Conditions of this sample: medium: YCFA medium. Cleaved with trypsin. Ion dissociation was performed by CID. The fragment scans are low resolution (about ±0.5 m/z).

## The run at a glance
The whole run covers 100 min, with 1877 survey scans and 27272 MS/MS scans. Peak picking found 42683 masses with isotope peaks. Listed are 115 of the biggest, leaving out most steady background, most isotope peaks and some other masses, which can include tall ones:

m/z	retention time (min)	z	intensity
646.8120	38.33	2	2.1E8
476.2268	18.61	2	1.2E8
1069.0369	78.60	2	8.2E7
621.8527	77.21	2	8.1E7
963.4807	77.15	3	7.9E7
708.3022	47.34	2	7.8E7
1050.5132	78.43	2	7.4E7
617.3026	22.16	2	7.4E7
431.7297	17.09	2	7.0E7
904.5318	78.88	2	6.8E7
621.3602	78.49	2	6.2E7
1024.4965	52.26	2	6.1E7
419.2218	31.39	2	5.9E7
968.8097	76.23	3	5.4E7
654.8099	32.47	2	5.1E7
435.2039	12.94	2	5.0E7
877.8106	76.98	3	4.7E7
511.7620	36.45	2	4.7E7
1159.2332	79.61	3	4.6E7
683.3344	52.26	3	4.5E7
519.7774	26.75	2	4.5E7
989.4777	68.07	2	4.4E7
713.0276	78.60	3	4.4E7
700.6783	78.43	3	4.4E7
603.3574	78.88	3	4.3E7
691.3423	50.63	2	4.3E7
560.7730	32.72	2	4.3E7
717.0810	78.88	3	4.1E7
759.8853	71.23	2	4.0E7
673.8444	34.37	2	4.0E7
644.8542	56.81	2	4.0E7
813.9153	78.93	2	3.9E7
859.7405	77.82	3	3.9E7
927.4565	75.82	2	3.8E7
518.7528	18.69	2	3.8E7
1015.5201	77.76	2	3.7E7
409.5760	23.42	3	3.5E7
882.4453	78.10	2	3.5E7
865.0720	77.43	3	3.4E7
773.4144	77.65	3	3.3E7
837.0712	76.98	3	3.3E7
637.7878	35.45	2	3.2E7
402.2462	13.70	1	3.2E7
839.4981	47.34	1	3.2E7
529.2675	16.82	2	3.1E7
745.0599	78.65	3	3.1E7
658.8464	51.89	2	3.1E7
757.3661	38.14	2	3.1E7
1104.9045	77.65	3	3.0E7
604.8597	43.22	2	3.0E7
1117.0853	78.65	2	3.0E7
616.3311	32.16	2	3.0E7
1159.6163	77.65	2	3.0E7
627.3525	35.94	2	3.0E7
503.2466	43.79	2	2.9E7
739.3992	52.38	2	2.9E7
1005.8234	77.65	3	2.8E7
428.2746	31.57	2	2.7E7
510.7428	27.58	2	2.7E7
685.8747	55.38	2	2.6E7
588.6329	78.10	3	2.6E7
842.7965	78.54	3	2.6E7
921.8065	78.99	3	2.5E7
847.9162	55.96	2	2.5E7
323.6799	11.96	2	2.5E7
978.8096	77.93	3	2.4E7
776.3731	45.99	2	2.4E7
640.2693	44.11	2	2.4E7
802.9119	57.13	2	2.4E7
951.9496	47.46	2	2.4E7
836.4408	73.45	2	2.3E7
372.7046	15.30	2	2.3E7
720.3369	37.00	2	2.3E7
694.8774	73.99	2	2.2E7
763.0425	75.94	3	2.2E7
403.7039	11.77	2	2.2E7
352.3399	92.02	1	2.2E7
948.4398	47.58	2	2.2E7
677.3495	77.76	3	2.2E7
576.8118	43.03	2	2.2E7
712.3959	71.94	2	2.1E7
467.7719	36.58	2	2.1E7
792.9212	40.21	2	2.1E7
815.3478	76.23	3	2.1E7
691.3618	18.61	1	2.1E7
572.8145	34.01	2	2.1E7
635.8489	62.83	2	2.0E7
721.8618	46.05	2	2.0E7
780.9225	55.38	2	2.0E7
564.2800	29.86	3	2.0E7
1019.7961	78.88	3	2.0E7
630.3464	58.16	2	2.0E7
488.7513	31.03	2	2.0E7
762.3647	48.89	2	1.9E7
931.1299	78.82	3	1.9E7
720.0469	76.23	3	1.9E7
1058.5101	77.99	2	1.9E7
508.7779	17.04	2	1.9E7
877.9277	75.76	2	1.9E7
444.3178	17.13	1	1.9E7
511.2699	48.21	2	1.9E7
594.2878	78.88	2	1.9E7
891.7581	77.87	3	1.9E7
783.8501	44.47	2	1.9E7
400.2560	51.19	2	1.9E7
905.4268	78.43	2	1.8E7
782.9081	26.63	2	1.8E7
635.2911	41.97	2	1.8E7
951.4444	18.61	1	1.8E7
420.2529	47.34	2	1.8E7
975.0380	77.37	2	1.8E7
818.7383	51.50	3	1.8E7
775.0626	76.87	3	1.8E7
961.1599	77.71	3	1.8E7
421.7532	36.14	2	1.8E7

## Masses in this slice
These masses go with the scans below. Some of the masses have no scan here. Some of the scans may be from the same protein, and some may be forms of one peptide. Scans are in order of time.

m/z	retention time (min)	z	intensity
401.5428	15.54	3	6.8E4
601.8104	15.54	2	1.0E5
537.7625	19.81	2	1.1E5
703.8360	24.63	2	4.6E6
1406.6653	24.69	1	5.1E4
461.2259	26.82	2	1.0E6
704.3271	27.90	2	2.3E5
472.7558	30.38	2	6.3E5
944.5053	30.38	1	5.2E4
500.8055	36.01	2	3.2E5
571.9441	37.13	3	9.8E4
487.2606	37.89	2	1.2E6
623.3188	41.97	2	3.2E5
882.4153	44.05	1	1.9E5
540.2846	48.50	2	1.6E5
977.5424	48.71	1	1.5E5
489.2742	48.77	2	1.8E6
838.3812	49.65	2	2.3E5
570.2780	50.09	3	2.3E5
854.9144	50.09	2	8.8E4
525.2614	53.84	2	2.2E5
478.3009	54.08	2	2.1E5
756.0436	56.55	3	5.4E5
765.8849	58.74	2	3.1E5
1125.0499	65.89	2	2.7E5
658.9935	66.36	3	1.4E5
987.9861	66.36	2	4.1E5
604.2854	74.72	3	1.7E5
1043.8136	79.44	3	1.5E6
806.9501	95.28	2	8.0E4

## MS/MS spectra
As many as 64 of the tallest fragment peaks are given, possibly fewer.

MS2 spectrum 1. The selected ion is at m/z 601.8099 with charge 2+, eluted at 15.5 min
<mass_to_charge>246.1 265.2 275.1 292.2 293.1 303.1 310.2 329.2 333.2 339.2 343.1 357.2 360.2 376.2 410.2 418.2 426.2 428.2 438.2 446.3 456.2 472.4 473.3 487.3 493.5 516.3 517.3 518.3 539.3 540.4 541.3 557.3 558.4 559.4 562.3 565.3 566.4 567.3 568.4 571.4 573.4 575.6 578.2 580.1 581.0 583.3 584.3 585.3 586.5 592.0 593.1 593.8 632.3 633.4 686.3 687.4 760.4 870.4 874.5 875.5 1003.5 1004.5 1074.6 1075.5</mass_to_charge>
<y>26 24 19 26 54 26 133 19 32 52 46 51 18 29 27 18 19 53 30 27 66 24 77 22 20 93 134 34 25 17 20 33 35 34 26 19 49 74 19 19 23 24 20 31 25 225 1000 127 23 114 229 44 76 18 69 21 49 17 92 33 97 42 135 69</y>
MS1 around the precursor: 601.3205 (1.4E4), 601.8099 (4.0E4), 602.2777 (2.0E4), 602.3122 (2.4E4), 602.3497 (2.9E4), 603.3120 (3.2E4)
Assignment: KAENQDALSAR, probability 0.99
Source protein: Methyl-accepting chemotaxis protein (SAMN02745229_04120, A0A1M6GPJ3, Butyrivibrio fibrisolvens)
Fragment annotation:
593.1 p-H2O 2+
1074.6 y10
517.3 y5
1003.5 y9
874.5 y8
632.3 y6
686.3 b6
1075.5 y10 13C
428.2 y4-H2O
760.4 y7
1004.5 y9 13C
518.3 y5 13C
875.5 y8 13C
333.2 y3
446.3 y4
246.1 y2
687.4 b6 13C
426.2 b4-NH3
633.4 y6 13C
870.4 b8

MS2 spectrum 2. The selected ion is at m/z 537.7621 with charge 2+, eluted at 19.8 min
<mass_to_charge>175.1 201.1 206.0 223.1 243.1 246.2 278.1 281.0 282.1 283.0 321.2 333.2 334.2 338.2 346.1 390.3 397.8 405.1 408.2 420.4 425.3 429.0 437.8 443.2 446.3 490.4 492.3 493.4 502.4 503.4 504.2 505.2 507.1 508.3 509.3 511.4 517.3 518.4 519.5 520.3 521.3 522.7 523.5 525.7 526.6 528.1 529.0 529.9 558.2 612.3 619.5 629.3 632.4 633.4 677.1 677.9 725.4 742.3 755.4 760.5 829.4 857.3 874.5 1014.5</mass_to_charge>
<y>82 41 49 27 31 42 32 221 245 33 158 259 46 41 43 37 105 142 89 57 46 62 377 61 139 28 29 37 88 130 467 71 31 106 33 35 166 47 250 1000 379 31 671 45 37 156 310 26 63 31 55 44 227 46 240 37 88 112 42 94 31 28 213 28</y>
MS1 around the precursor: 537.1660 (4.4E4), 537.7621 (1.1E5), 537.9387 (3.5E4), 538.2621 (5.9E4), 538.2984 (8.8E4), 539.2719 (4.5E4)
Compared with scan 1, this peptide measures about 128.10 Da lighter. Recurring here: scan 1's y2, y3, y4, y5, y6, y7 and y8. Moved by the same mass: that scan's b6 to 558.2 (b5 here), b8 to 742.3 (b7 here).
Assignment: AENQDALSAR, probability 0.99
Source protein: Methyl-accepting chemotaxis protein (SAMN02745229_04120, A0A1M6GPJ3, Butyrivibrio fibrisolvens)
Fragment annotation:
437.8 y8 2+
529.0 p-H2O 2+
333.2 y3
632.4 y6
874.5 y8
517.3 y5
446.3 y4
742.3 b7
760.5 y7
725.4 b7-NH3
502.4 y9 2+
175.1 y1
558.2 b5
443.2 b4
518.4 y5 13C
633.4 y6 13C
425.3 b4-H2O
629.3 b6
246.2 y2
201.1 b2
829.4 b8
612.3 b6-NH3

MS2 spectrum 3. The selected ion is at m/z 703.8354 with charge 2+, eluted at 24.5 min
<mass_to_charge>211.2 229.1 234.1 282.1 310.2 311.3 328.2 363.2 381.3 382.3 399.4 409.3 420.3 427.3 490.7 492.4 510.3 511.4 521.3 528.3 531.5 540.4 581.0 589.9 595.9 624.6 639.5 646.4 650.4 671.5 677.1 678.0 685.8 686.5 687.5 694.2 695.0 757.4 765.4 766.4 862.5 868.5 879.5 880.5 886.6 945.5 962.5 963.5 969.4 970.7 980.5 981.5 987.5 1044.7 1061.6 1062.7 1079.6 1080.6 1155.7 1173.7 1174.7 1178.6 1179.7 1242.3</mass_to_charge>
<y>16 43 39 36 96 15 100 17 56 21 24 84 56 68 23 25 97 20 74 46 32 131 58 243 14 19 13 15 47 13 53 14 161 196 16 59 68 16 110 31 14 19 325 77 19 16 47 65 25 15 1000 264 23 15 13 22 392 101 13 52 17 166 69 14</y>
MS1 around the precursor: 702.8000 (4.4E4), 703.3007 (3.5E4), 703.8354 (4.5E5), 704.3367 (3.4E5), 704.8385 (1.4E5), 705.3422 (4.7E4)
Assignment: EVVVTNDETGESK, probability 0.99
Source protein: DNA-directed RNA polymerase subunit beta' (rpoC, A0A1M5ZRN0, Butyrivibrio fibrisolvens)
Fragment annotation:
980.5 y9
1079.6 y10
879.5 y8
981.5 y9 13C
589.9 y11 2+
1178.6 y11
540.4 y10 2+
765.4 y7
1080.6 y10 13C
328.2 b3
510.3 b5-H2O
310.2 b3-H2O
409.3 b4-H2O
880.5 y8 13C
521.3 y5
1179.7 y11 13C
695.0 p-H2O 2+
427.3 b4
963.5 y9-NH3
420.3 y4
1173.7 b11
650.4 y6
962.5 y9-H2O
528.3 b5
229.1 b2
234.1 y2
766.4 y7 13C
969.4 b9-H2O
399.4 a4
987.5 b9
511.4 b5-H2O 13C
868.5 b8-H2O
1174.7 b11 13C
757.4 b7

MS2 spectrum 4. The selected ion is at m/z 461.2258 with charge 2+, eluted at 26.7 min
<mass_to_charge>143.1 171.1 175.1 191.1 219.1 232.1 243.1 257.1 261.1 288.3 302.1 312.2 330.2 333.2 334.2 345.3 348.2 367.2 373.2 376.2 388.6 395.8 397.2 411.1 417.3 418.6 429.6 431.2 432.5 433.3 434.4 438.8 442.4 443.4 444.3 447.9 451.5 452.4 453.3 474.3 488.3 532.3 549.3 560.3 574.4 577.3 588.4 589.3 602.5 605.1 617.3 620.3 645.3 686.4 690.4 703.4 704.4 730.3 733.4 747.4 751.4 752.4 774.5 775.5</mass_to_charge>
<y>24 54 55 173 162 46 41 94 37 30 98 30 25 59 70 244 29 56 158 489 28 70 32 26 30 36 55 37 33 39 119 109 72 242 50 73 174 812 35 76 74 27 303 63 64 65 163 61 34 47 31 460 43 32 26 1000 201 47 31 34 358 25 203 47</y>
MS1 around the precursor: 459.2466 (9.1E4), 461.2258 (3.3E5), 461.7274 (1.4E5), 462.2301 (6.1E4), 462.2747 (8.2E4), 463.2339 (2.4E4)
Assignment: GLMADTTGR, probability 0.99
Source protein: DNA-directed RNA polymerase subunit beta' (rpoC, A0A1M5ZRN0, Butyrivibrio fibrisolvens)
Fragment annotation:
452.4 p-H2O 2+
376.2 y7 2+
620.3 y6
751.4 y7
549.3 y5
345.3 a4
373.2 b4
434.4 y4
302.1 b3
488.3 b5
589.3 b6
333.2 y3
175.1 y1
171.1 b2
232.1 y2
747.4 b8
733.4 y7-H2O
690.4 b7
752.4 y7 13C
143.1 a2

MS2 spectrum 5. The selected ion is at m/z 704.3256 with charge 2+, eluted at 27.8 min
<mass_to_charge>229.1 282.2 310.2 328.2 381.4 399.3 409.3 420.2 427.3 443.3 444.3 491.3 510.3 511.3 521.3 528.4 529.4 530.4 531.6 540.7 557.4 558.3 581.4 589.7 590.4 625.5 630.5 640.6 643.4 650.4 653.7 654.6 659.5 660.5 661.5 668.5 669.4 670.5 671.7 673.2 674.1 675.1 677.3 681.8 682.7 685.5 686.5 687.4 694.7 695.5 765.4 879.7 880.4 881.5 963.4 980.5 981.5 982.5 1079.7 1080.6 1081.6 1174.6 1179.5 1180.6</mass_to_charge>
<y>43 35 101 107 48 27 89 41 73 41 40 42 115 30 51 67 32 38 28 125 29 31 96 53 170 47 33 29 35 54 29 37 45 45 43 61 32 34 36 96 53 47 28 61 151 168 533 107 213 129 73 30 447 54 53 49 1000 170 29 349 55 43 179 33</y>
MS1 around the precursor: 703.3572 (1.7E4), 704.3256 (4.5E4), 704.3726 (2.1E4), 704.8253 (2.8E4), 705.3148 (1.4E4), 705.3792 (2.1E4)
Compared with scan 3, this peptide measures about 0.98 Da heavier. Recurring here: scan 3's b4, b5, y4, y5, y6, y7, y10 2+ and y11 2+.
Assignment: EVVVTN[Deamidated]DETGESK, probability 0.99
Source protein: DNA-directed RNA polymerase subunit beta' (rpoC, A0A1M5ZRN0, Butyrivibrio fibrisolvens)
Fragment annotation:
981.5 y9
880.4 y8
1080.6 y10
1179.5 y11
590.4 y11 2+
982.5 y9 13C
695.5 p-H2O 2+
540.7 y10 2+
510.3 b5-H2O
328.2 b3
310.2 b3-H2O
581.4 y11-H2O 2+
409.3 b4-H2O
765.4 y7
427.3 b4
528.4 b5
1081.6 y10 13C
650.4 y6
881.5 y8 13C
963.4 y9-H2O
521.3 y5
1174.6 b11
229.1 b2
491.3 y9 2+
420.2 y4
643.4 b6
1180.6 y11 13C
399.3 a4

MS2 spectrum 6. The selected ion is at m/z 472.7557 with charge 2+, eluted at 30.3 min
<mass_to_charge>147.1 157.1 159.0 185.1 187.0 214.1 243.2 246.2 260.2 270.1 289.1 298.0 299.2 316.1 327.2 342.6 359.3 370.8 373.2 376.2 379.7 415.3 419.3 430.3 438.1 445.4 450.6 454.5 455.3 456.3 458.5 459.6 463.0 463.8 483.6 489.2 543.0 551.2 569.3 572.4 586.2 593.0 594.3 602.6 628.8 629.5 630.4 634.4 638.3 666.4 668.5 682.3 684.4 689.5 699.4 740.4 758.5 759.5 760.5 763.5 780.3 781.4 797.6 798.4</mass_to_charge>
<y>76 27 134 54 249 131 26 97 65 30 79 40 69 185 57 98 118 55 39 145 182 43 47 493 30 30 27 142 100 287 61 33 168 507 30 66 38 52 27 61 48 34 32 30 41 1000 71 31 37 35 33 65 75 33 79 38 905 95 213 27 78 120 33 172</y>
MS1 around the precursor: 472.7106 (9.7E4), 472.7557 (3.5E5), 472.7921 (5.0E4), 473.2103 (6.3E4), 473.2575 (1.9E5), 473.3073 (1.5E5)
Assignment: DAEGNVLVK, probability 0.99
Source protein: DNA-directed RNA polymerase subunit beta' (rpoC, A0A1M5ZRN0, Butyrivibrio fibrisolvens)
Fragment annotation:
629.5 y6
758.5 y7
463.8 p-H2O 2+
187.0 b2
316.1 b3
379.7 y7 2+
798.4 b8
159.0 a2
781.4 b8-NH3
359.3 y3
246.2 y2
759.5 y7 13C
699.4 b7
780.3 b8-H2O
147.1 y1
630.4 y6 13C
682.3 b7-NH3
572.4 y5
586.2 b6
298.0 b3-H2O
373.2 b4
740.4 y7-H2O
569.3 b6-NH3

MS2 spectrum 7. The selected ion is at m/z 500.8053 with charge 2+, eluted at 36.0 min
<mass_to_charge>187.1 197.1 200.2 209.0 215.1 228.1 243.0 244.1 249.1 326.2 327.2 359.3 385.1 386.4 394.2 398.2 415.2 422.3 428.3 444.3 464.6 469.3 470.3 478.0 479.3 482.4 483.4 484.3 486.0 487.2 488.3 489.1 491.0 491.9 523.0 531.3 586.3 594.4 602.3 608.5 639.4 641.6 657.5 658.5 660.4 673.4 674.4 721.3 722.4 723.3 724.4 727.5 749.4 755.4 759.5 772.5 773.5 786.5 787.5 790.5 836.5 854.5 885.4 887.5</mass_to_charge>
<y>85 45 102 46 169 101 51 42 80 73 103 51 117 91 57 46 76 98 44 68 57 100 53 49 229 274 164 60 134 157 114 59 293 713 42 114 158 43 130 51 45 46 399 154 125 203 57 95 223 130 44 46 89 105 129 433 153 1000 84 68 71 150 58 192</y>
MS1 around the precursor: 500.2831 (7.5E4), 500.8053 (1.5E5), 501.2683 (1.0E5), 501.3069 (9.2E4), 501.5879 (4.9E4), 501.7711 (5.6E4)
Assignment: ITEAVQLVK, probability 0.99
Source protein: Methyl-accepting chemotaxis protein (SAMN02745229_04120, A0A1M6GPJ3, Butyrivibrio fibrisolvens)
Fragment annotation:
786.5 y7
491.9 p-H2O 2+
657.5 y6
887.5 y8
215.1 b2
586.3 y5
487.2 y4
658.5 y6 13C
854.5 b8
755.4 b7
228.1 y2-H2O
469.3 y4-H2O
187.1 a2
787.5 y7 13C
415.2 b4
326.2 b3-H2O
836.5 b8-H2O
444.3 y8 2+
359.3 y3
727.5 a7
639.4 y6-H2O
197.1 b2-H2O

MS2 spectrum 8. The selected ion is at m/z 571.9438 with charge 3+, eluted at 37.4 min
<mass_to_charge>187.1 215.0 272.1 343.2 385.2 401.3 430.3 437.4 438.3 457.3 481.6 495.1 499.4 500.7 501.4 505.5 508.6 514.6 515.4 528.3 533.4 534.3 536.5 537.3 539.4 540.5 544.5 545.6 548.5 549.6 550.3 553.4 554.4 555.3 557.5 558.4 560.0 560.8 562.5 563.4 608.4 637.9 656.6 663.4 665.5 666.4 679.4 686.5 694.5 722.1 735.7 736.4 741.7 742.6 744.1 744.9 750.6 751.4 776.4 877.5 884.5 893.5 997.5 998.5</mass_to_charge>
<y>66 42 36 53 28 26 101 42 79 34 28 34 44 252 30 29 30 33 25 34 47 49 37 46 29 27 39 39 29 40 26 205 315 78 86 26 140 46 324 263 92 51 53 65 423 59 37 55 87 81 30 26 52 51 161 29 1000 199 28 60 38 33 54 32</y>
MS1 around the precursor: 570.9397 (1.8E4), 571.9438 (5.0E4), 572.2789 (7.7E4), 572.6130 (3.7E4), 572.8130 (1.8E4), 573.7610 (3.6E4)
Assignment: DVGLNTDEHFKDPAR, probability 0.90
Source protein: DNA-directed RNA polymerase subunit beta' (rpoC, A0A1M5ZRN0, Butyrivibrio fibrisolvens)
Fragment annotation:
750.6 y13 2+
665.5 y11 2+
500.7 y8 2+ or y13 3+
608.4 y10 2+
722.1 y12 2+
343.2 y3
215.0 b2
272.1 b3
385.2 b4

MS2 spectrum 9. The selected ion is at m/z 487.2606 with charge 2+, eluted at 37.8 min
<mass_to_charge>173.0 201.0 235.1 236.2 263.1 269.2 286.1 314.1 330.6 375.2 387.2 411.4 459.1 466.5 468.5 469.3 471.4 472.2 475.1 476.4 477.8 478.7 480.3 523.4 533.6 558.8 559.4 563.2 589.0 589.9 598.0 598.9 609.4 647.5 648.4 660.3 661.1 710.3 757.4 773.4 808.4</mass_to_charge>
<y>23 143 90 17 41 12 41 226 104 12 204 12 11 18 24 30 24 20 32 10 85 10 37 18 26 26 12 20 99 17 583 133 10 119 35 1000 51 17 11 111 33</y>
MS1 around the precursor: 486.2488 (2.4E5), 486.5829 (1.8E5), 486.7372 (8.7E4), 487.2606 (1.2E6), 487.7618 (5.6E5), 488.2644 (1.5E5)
Assignment: AEIPGMTVR, probability 0.99
Source protein: DNA-directed RNA polymerase subunit beta' (rpoC, A0A1M5ZRN0, Butyrivibrio fibrisolvens)
Fragment annotation:
660.3 y6
314.1 b3
387.2 y7 2+
201.0 b2
773.4 y7
330.6 y6 2+
286.1 a3
173.0 a2
375.2 y3

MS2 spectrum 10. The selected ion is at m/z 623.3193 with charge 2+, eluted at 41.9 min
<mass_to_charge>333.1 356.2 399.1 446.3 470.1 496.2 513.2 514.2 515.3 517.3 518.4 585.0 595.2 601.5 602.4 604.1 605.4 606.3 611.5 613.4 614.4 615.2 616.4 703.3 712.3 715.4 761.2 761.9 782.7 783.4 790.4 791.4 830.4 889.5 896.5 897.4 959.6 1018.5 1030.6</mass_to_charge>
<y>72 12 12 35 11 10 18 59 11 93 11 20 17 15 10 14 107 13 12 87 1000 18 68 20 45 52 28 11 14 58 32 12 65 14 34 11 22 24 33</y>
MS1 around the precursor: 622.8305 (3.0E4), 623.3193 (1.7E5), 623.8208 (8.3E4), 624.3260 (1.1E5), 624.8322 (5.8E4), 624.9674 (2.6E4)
Assignment: QSAEDVVAIADK, probability 0.99
Source protein: Methyl-accepting chemotaxis protein (SAMN02745229_04120, A0A1M6GPJ3, Butyrivibrio fibrisolvens)
Fragment annotation:
614.4 p-H2O 2+
517.3 y5
613.4 b6-NH3
333.1 y3
616.4 y6
830.4 y8
514.2 b5-NH3
783.4 b8-NH3
715.4 y7
712.3 b7-NH3
446.3 y4
896.5 b9-NH3
1030.6 y10
959.6 y9
515.3 b5-NH3 13C
518.4 y5 13C
897.4 b9-NH3 13C

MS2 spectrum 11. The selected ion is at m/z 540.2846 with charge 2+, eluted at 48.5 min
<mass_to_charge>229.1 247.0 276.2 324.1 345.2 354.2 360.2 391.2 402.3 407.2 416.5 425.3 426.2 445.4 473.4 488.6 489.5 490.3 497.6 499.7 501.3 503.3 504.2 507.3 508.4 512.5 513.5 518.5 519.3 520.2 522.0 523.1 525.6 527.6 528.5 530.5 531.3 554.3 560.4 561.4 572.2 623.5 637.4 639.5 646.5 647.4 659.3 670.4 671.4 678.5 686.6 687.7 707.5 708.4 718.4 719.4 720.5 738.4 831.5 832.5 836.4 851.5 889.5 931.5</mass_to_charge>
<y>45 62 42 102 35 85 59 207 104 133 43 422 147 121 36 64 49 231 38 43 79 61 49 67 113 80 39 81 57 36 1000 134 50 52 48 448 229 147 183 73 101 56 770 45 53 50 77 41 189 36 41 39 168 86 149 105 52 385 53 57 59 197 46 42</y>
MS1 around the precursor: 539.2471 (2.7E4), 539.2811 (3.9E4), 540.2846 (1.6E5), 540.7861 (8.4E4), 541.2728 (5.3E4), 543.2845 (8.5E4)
Assignment: EVLTFVDEK, probability 0.98
Source protein: Methyl-accepting chemotaxis protein (SAMN02745229_04120, A0A1M6GPJ3, Butyrivibrio fibrisolvens)
Fragment annotation:
637.4 y5
425.3 b4-H2O
738.4 y6
490.3 y4
391.2 y3
851.5 y7
671.4 b6-H2O
426.2 b4-H2O 13C
324.1 b3-H2O
276.2 y2

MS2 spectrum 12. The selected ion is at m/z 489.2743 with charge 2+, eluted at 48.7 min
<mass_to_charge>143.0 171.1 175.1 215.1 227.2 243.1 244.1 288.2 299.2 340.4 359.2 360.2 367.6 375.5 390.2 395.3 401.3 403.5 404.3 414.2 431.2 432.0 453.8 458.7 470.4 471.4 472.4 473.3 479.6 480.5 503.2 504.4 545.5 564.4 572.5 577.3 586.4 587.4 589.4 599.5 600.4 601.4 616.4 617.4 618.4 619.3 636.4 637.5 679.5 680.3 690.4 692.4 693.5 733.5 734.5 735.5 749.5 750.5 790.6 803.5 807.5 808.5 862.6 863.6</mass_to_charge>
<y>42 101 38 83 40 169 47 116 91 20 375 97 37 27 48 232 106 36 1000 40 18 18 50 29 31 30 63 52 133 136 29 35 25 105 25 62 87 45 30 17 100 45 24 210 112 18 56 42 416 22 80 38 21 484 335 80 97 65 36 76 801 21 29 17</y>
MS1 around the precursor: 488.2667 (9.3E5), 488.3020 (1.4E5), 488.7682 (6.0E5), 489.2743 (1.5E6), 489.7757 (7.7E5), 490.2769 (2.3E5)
Assignment: AVQDYLLR, probability 0.99
Source protein: DNA-directed RNA polymerase subunit beta' (rpoC, A0A1M5ZRN0, Butyrivibrio fibrisolvens)
Fragment annotation:
404.3 y6 2+
807.5 y6
679.5 y5
395.3 y6-H2O 2+
480.5 p-H2O 2+
288.2 y2
401.3 y3
564.4 y4
171.1 b2
299.2 b3
690.4 b6
803.5 b7
577.3 b5
453.8 y7 2+
414.2 b4
175.1 y1
680.3 y5 13C
808.5 y6 13C

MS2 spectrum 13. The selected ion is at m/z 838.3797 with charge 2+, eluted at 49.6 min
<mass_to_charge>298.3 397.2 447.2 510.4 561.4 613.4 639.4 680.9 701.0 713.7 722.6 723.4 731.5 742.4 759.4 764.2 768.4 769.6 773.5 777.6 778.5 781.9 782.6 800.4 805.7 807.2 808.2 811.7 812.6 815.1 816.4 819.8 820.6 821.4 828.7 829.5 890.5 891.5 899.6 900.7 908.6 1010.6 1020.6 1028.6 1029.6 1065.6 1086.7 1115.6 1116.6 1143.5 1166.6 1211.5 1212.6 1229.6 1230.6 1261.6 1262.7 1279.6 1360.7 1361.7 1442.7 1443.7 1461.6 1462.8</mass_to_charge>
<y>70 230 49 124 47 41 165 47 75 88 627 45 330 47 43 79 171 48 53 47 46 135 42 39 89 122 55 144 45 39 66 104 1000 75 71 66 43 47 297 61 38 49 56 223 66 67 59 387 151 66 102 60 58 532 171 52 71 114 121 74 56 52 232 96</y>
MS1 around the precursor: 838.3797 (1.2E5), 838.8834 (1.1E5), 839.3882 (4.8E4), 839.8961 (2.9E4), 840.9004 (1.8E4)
Assignment: ITTMNSEMEEIYSK, probability 0.99
Source protein: Methyl-accepting chemotaxis protein (SAMN02745229_04120, A0A1M6GPJ3, Butyrivibrio fibrisolvens)
Fragment annotation:
722.6 y12-H2O 2+
1229.6 y10
1115.6 y9
731.5 y12 2+
899.6 y7
1461.6 y12
397.2 y3
1028.6 y8
768.4 y6
1230.6 y10 13C
639.4 y5
1116.6 y9 13C
781.9 y13 2+
510.4 y4
1360.7 y11
1279.6 b11
1166.6 b10
1462.8 y12 13C
1361.7 y11 13C
1262.7 b11-NH3
298.3 b3-H2O
1029.6 y8 13C
900.7 y7 13C
1211.5 y10-H2O
1020.6 b9-NH3
1442.7 b12
1261.6 b11-H2O
1010.6 y8-H2O
447.2 b4
769.6 y6 13C
680.9 y11 2+
561.4 b5
777.6 b7
891.5 b8-NH3
759.4 b7-H2O
890.5 b8-H2O
908.6 b8

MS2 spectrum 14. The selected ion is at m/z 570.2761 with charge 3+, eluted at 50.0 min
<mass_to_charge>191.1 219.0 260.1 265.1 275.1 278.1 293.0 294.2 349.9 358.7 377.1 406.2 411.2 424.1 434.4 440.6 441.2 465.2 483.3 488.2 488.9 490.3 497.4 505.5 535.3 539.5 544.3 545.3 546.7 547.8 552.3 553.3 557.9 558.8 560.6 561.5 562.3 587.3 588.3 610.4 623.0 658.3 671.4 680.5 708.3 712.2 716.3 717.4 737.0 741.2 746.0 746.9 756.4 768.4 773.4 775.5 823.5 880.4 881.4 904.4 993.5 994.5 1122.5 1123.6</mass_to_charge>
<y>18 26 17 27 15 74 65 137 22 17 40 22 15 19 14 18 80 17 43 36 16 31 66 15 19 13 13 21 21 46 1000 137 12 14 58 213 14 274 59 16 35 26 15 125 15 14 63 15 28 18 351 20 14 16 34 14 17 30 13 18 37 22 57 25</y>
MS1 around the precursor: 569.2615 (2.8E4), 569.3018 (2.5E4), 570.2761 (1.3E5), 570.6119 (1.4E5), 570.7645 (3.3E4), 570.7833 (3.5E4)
Assignment: AFMDGKETIEPLSDR, probability 0.99
Source protein: DNA-directed RNA polymerase subunit beta' (rpoC, A0A1M5ZRN0, Butyrivibrio fibrisolvens)
Fragment annotation:
746.0 y13 2+
587.3 y5
561.5 b10 2+
294.2 y5 2+
680.5 y12 2+
497.4 b9 2+
716.3 y6
588.3 y5 13C
1122.5 b10
377.1 y3
993.5 b9
488.2 b9-H2O 2+
623.0 y11 2+
490.3 y4
880.4 b8
737.0 y13-H2O 2+
219.0 b2
1123.6 b10 13C
994.5 b9 13C
406.2 y7-H2O 2+
717.4 y6 13C
881.4 b8 13C

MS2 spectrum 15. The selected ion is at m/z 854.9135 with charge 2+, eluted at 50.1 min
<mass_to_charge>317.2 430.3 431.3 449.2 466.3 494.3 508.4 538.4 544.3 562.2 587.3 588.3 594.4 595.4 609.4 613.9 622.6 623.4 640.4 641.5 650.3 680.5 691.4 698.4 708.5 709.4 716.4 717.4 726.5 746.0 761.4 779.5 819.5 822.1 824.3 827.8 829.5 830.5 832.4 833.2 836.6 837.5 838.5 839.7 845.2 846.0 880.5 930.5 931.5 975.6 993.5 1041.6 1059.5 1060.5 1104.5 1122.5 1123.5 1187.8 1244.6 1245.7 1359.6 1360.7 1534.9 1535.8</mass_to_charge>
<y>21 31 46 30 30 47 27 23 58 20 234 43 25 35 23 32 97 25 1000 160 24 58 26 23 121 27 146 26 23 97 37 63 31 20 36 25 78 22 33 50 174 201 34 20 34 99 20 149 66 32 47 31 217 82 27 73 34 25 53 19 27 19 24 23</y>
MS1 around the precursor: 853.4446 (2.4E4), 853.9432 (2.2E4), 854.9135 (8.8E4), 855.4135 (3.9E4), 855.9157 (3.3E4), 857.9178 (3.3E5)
Same neutral mass as scan 14, in a different charge state and at about the same time. The peaks in common include that scan's b8, b9, b10, y5, y6, y11 2+, y12 2+ and y13 2+.
Assignment: AFMDGKETIEPLSDR, probability 0.99
Source protein: DNA-directed RNA polymerase subunit beta' (rpoC, A0A1M5ZRN0, Butyrivibrio fibrisolvens)
Fragment annotation:
587.3 y5
1059.5 y9
930.5 y8
716.4 y6
846.0 p-H2O 2+
746.0 y13 2+
622.6 y11 2+
1060.5 y9 13C
829.5 y7
1122.5 b10
931.5 y8 13C
779.5 b7
680.5 y12 2+
1244.6 y11
494.3 a5
993.5 b9
588.3 y5 13C
761.4 b7-H2O
1123.5 b10 13C
975.6 b9-H2O
819.5 y14 2+
1041.6 y9-H2O
1359.6 y12
1104.5 b10-H2O
717.4 y6 13C
594.4 y10 2+
1187.8 y10
650.3 b6
698.4 y6-H2O
830.5 y7 13C
880.5 b8
1360.7 y12 13C
1245.7 y11 13C

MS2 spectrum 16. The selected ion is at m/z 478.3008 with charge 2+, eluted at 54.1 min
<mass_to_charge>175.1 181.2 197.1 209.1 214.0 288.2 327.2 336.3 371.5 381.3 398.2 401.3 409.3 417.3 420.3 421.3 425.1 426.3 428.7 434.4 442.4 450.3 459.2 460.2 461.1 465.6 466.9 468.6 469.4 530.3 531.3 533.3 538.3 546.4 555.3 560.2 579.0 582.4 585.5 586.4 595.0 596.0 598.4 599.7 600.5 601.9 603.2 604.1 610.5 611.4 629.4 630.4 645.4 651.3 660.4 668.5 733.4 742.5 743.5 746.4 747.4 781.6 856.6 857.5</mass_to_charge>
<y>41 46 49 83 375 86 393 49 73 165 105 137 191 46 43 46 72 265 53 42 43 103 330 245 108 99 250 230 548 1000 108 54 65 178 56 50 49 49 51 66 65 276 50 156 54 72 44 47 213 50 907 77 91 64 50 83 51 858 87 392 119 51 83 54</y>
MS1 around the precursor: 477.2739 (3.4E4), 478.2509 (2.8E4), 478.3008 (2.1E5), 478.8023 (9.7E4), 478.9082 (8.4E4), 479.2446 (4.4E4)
Assignment: VNLVEIIR, probability 0.99
Source protein: Methyl-accepting chemotaxis protein (SAMN02745229_04120, A0A1M6GPJ3, Butyrivibrio fibrisolvens)
Fragment annotation:
530.3 y4
629.4 y5
742.5 y6
469.4 p-H2O 2+
327.2 b3
214.0 b2
426.3 b4
409.3 b4-NH3
401.3 y3
531.3 y4 13C
398.2 a4
743.5 y6 13C
288.2 y2
856.6 y7
668.5 b6
630.4 y5 13C
538.3 b5-NH3
651.3 b6-NH3
555.3 b5
857.5 y7 13C
428.7 y7 2+
781.6 b7
197.1 b2-NH3
175.1 y1

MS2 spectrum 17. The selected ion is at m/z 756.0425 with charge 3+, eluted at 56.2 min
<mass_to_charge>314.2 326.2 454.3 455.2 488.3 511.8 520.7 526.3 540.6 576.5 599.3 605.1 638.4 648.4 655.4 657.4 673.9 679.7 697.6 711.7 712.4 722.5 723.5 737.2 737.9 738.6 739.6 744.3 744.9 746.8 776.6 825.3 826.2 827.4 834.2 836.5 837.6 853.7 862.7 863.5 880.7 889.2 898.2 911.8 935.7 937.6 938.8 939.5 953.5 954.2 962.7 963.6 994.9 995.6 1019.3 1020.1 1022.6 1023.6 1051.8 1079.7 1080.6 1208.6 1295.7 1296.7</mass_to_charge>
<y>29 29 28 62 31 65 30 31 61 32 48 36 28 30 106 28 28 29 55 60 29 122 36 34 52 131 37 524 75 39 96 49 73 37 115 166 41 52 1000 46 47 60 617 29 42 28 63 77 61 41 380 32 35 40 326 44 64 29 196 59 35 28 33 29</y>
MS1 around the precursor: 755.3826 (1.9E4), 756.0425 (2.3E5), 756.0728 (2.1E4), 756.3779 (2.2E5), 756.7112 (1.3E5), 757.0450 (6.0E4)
Assignment: QTIEAGDELTEGSVNPHDLLK, probability 0.99
Source protein: DNA-directed RNA polymerase subunit beta' (rpoC, A0A1M5ZRN0, Butyrivibrio fibrisolvens)
Fragment annotation:
862.7 y16 2+
898.2 y17 2+
962.7 y18 2+
1019.3 y19 2+
1051.8 b20-H2O 2+
836.5 y7
722.5 y6
834.2 y15 2+
655.4 y12 2+
776.6 y14 2+
939.5 b9-H2O
1022.6 y9
455.2 b4-NH3
540.6 y10 2+
1079.7 y10
935.7 y8
837.6 y7 13C
605.1 y11 2+
723.5 y6 13C
1080.6 y10 13C
526.3 b5-NH3
488.3 y4
1023.6 y9 13C
326.2 b3-NH3
454.3 b4-H2O
1208.6 y11

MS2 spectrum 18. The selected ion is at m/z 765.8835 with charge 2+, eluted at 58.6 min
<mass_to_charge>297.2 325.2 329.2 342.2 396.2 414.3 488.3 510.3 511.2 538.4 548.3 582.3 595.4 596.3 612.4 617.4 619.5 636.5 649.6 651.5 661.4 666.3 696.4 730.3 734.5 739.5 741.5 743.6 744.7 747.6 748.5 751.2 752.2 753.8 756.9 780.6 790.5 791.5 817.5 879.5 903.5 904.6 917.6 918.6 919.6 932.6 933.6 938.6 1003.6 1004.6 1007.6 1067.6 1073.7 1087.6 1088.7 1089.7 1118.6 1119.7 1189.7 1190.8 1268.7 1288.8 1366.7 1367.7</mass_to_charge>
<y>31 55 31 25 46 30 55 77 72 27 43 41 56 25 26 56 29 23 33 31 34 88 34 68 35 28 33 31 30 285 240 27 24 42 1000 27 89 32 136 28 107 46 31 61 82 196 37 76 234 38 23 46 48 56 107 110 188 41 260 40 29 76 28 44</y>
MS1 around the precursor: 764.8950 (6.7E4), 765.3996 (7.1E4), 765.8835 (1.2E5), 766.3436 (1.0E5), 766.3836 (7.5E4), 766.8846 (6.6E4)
Assignment: QNVADADSLEELVK, probability 0.99
Source protein: Methyl-accepting chemotaxis protein (SAMN02745229_04120, A0A1M6GPJ3, Butyrivibrio fibrisolvens)
Fragment annotation:
756.9 p-H2O 2+
1189.7 y11
1003.6 y9
932.6 y8
1118.6 y10
817.5 y7
510.3 b5-H2O
1288.8 y12
595.4 y11 2+
617.4 y5
325.2 b3-NH3
488.3 y4
396.2 b4-NH3
1367.7 b13-NH3
1119.7 y10 13C
582.3 b6-NH3
1190.8 y11 13C
1004.6 y9 13C
933.6 y8 13C
696.4 b7-H2O
1268.7 b12-NH3
1366.7 b13-H2O
342.2 b3

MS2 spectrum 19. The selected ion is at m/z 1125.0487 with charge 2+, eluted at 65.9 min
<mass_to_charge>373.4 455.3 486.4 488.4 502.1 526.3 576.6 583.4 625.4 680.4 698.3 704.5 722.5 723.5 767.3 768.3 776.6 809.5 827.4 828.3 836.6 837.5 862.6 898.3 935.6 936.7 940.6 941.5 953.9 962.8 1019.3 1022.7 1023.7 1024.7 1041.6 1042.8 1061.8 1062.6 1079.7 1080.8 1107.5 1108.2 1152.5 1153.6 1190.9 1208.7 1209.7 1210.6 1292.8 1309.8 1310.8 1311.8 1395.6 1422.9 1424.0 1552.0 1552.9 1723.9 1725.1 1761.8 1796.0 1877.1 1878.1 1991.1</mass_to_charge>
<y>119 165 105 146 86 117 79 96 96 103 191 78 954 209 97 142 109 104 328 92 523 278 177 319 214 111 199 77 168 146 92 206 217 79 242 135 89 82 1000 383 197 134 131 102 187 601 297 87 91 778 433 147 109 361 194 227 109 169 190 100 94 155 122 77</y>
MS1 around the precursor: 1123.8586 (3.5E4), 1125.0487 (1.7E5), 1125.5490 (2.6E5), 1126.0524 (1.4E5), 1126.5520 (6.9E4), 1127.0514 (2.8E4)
Compared with scan 17, the neutral mass is about 17.02 Da lighter. Recurring here: scan 17's y9, y10, y11, y14 2+, y16 2+, y17 2+, y18 2+ and y19 2+.
Assignment: [Gln->pyro-Glu]-QTIEAGDELTEGSVNPHDLLK, probability 0.99
Source protein: DNA-directed RNA polymerase subunit beta' (rpoC, A0A1M5ZRN0, Butyrivibrio fibrisolvens)
Fragment annotation:
1079.7 y10
722.5 y6
1309.8 y12
1208.7 y11
836.6 y7
1310.8 y12 13C
1080.8 y10 13C
1422.9 y13
827.4 b8
898.3 y17 2+
1209.7 y11 13C
837.5 y7 13C
1041.6 b10
1552.0 y14
935.6 y8
723.5 y6 13C
1022.7 y9
940.6 b9
1424.0 y13 13C
698.3 b7
1725.1 y16 13C
862.6 y16 2+
1723.9 y16
455.3 b4
1877.1 b18
962.8 y18 2+
488.4 y4
1152.5 b11-H2O
1878.1 b18 13C
373.4 y3
526.3 b5
936.7 y8 13C
776.6 y14 2+
1395.6 b14-H2O
1552.9 y14 13C
809.5 b8-H2O
680.4 b7-H2O
1153.6 b11-H2O 13C
1761.8 b17
583.4 b6
625.4 y5
828.3 b8 13C
1019.3 y19 2+
1292.8 y12-NH3
1061.8 y10-H2O
704.5 y6-H2O
941.5 b9 13C

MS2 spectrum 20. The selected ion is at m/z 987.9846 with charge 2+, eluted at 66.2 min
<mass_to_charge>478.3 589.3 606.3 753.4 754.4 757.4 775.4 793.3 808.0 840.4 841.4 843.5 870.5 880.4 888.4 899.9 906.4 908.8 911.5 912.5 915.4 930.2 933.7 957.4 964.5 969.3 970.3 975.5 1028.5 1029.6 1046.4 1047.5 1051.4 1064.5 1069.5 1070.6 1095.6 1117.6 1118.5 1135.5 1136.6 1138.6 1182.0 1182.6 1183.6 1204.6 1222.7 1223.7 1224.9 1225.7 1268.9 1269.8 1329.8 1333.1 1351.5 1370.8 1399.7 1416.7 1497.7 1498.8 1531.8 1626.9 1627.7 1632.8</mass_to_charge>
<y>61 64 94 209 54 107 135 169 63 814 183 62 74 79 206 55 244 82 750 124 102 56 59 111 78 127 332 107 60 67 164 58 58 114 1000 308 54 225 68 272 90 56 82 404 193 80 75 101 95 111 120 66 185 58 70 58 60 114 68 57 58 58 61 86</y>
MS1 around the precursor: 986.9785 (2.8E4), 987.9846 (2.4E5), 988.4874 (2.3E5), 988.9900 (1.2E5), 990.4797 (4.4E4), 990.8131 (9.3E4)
Assignment: SALATDSFLSAASFQETTK, probability 0.99
Source protein: DNA-directed RNA polymerase subunit beta' (rpoC, A0A1M5ZRN0, Butyrivibrio fibrisolvens)
Fragment annotation:
1069.5 y10
840.4 y7
911.5 y8
1182.6 y11
1070.6 y10 13C
1135.5 b12
906.4 b9
1117.6 b12-H2O
753.4 y6
888.4 b9-H2O
1183.6 y11 13C
1329.8 y12
841.4 y7 13C
793.3 b8
1046.4 b11-H2O
775.4 b8-H2O
912.5 y8 13C
1064.5 b11
1416.7 y13
757.4 y14-H2O 2+
975.5 b10-H2O
606.3 y5
1136.6 b12 13C
1632.8 y15
1204.6 b13-H2O
964.5 y9-H2O
1222.7 b13
1351.5 b14-H2O
1118.5 b12-H2O 13C
1497.7 b15
589.3 y5-NH3
808.0 y15-H2O 2+
843.5 y16-H2O 2+
478.3 y4
1627.7 b16 13C
1399.7 y13-NH3
1531.8 y14
1626.9 b16
1051.4 y10-H2O
1498.8 b15 13C
754.4 y6 13C

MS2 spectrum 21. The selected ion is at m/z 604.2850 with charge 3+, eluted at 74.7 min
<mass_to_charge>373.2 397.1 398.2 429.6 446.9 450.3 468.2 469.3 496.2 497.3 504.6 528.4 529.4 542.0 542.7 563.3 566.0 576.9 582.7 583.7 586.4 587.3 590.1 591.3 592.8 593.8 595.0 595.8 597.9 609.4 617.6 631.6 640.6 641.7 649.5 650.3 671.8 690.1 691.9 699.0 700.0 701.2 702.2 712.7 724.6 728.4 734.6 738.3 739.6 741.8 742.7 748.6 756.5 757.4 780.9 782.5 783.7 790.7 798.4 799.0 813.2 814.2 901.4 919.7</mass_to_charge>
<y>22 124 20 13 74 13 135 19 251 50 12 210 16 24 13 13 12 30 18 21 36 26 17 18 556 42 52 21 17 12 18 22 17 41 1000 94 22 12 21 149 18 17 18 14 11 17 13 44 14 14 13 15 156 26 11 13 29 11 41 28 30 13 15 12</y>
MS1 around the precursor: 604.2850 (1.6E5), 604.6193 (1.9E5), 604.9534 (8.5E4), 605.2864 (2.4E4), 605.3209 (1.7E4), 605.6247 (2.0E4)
Assignment: EGLDVLEYFM[Oxidation]SAHGAR, probability 0.99
Source protein: DNA-directed RNA polymerase subunit beta' (rpoC, A0A1M5ZRN0, Butyrivibrio fibrisolvens)
Fragment annotation:
649.5 y11 2+
592.8 y10 2+
496.2 b5-H2O
528.4 y9 2+
756.5 y13 2+ or b7
699.0 y12 2+
397.1 b4-H2O
446.9 y8 2+
497.3 b5-H2O 13C
738.3 b7-H2O
373.2 y7 2+
398.2 b4-H2O 13C

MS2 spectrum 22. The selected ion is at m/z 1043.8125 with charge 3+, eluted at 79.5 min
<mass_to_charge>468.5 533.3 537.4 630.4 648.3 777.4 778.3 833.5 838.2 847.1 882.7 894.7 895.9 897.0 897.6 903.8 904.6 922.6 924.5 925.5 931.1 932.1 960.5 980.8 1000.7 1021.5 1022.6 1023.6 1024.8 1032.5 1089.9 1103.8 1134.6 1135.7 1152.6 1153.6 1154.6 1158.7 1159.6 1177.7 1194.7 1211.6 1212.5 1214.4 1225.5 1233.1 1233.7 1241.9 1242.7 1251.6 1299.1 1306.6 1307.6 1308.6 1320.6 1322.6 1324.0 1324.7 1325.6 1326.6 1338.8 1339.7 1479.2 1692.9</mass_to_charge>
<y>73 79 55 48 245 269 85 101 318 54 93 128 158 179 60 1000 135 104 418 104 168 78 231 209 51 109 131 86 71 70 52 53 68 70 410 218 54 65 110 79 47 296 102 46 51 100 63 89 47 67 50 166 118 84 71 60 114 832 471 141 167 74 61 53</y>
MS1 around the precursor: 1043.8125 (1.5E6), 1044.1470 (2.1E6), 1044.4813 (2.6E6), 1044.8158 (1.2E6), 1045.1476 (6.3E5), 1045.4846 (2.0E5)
Assignment: VMVDESGDTNYLPGTLVSVLDFEDDNER, probability 0.90
Source protein: DNA-directed RNA polymerase subunit beta' (rpoC, A0A1M5ZRN0, Butyrivibrio fibrisolvens)
Fragment annotation:
903.8 y16 2+
1324.7 b12
1325.6 b12 13C
924.5 y7
1152.6 y9
838.2 b16-H2O 2+
1211.6 b11
777.4 y6
648.3 y5
960.5 y17 2+
1153.6 y9 13C
980.8 b19-H2O 2+
931.1 b18-H2O 2+
1338.8 y11
1306.6 b12-H2O
1022.6 y8-NH3
894.7 y16-H2O 2+
1307.6 b12-H2O 13C
1021.5 y8-H2O
925.5 y7 13C
1212.5 b11 13C
833.5 b8
1241.9 b23 2+
1023.6 y8-NH3 13C
778.3 y6 13C
533.3 y4
1339.7 y11 13C
1320.6 y11-H2O
1134.6 y9-H2O
1251.6 y10
847.1 b16 2+
1692.9 b16
1103.8 b21 2+
1299.1 b24 2+
630.4 y5-H2O

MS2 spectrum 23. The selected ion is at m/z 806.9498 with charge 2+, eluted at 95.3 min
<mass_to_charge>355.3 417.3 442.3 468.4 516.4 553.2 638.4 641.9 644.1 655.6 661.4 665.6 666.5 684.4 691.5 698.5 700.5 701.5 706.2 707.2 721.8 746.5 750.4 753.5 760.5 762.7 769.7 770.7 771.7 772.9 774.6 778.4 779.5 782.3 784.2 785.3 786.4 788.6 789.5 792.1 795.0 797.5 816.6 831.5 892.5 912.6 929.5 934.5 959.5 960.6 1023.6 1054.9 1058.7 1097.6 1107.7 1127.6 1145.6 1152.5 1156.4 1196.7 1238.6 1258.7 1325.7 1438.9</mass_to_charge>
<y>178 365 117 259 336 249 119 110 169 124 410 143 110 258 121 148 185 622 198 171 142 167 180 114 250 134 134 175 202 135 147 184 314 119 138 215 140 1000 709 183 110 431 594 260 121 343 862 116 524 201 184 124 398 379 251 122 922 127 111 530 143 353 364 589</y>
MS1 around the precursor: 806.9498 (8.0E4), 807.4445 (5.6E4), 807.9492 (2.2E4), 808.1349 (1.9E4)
Assignment: GLAIISELDGQVEIR, probability 0.99
Source protein: DNA-directed RNA polymerase subunit beta' (rpoC, A0A1M5ZRN0, Butyrivibrio fibrisolvens)
Fragment annotation:
1145.6 y10
929.5 y8
701.5 y6
816.6 y7
1438.9 b14
1196.7 b12
797.5 b8
1058.7 y9
1097.6 b11
417.3 y3
1325.7 b13
1258.7 y11
912.6 b9
516.4 y4
779.5 b8-H2O
468.4 b5
684.4 b7
778.4 y14 2+
355.3 b4
1127.6 y10-H2O

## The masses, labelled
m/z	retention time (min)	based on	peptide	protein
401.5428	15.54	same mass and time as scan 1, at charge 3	KAENQDALSAR	Methyl-accepting chemotaxis protein (A0A1M6GPJ3)
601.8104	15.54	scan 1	KAENQDALSAR	Methyl-accepting chemotaxis protein (A0A1M6GPJ3)
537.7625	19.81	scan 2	AENQDALSAR	Methyl-accepting chemotaxis protein (A0A1M6GPJ3)
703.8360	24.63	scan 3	EVVVTNDETGESK	rpoC
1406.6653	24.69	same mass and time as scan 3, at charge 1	EVVVTNDETGESK	rpoC
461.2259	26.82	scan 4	GLMADTTGR	rpoC
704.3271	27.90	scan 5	EVVVTN[Deamidated]DETGESK	rpoC
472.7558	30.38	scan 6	DAEGNVLVK	rpoC
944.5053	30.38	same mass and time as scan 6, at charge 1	DAEGNVLVK	rpoC
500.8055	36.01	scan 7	ITEAVQLVK	Methyl-accepting chemotaxis protein (A0A1M6GPJ3)
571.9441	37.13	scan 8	DVGLNTDEHFKDPAR	rpoC
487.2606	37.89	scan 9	AEIPGMTVR	rpoC
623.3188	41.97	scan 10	QSAEDVVAIADK	Methyl-accepting chemotaxis protein (A0A1M6GPJ3)
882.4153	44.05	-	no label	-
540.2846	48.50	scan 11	EVLTFVDEK	Methyl-accepting chemotaxis protein (A0A1M6GPJ3)
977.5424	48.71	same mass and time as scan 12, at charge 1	AVQDYLLR	rpoC
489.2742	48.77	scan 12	AVQDYLLR	rpoC
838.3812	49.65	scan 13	ITTMNSEMEEIYSK	Methyl-accepting chemotaxis protein (A0A1M6GPJ3)
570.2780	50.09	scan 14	AFMDGKETIEPLSDR	rpoC
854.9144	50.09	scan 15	AFMDGKETIEPLSDR	rpoC
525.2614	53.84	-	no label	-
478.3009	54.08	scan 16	VNLVEIIR	Methyl-accepting chemotaxis protein (A0A1M6GPJ3)
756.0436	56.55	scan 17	QTIEAGDELTEGSVNPHDLLK	rpoC
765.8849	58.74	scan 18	QNVADADSLEELVK	Methyl-accepting chemotaxis protein (A0A1M6GPJ3)
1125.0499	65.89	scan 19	[Gln->pyro-Glu]-QTIEAGDELTEGSVNPHDLLK	rpoC
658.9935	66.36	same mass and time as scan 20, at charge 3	SALATDSFLSAASFQETTK	rpoC
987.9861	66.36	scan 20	SALATDSFLSAASFQETTK	rpoC
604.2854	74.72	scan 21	EGLDVLEYFM[Oxidation]SAHGAR	rpoC
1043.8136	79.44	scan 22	VMVDESGDTNYLPGTLVSVLDFEDDNER	rpoC
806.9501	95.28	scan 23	GLAIISELDGQVEIR	rpoC

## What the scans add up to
- Scans 1, 2, 7, 10, 11, 13, 16 and 18: 8 peptides of Methyl-accepting chemotaxis protein (SAMN02745229_04120, A0A1M6GPJ3, Butyrivibrio fibrisolvens). These scans cover residues 92-102, 118-125, 180-193, 302-310, 322-330, 386-397 and 414-427 of its 431 residues.
- Scans 3, 4, 5, 6, 8, 9, 12, 14, 15, 17, 19, 20, 21, 22 and 23: 12 peptides of DNA-directed RNA polymerase subunit beta' (rpoC, A0A1M5ZRN0, Butyrivibrio fibrisolvens). These scans cover residues 748-756, 768-783, 822-845, 857-865, 976-990, 997-1009, 1025-1045, 1051-1058, 1087-1114, 1135-1153 and 1191-1205 of its 1242 residues.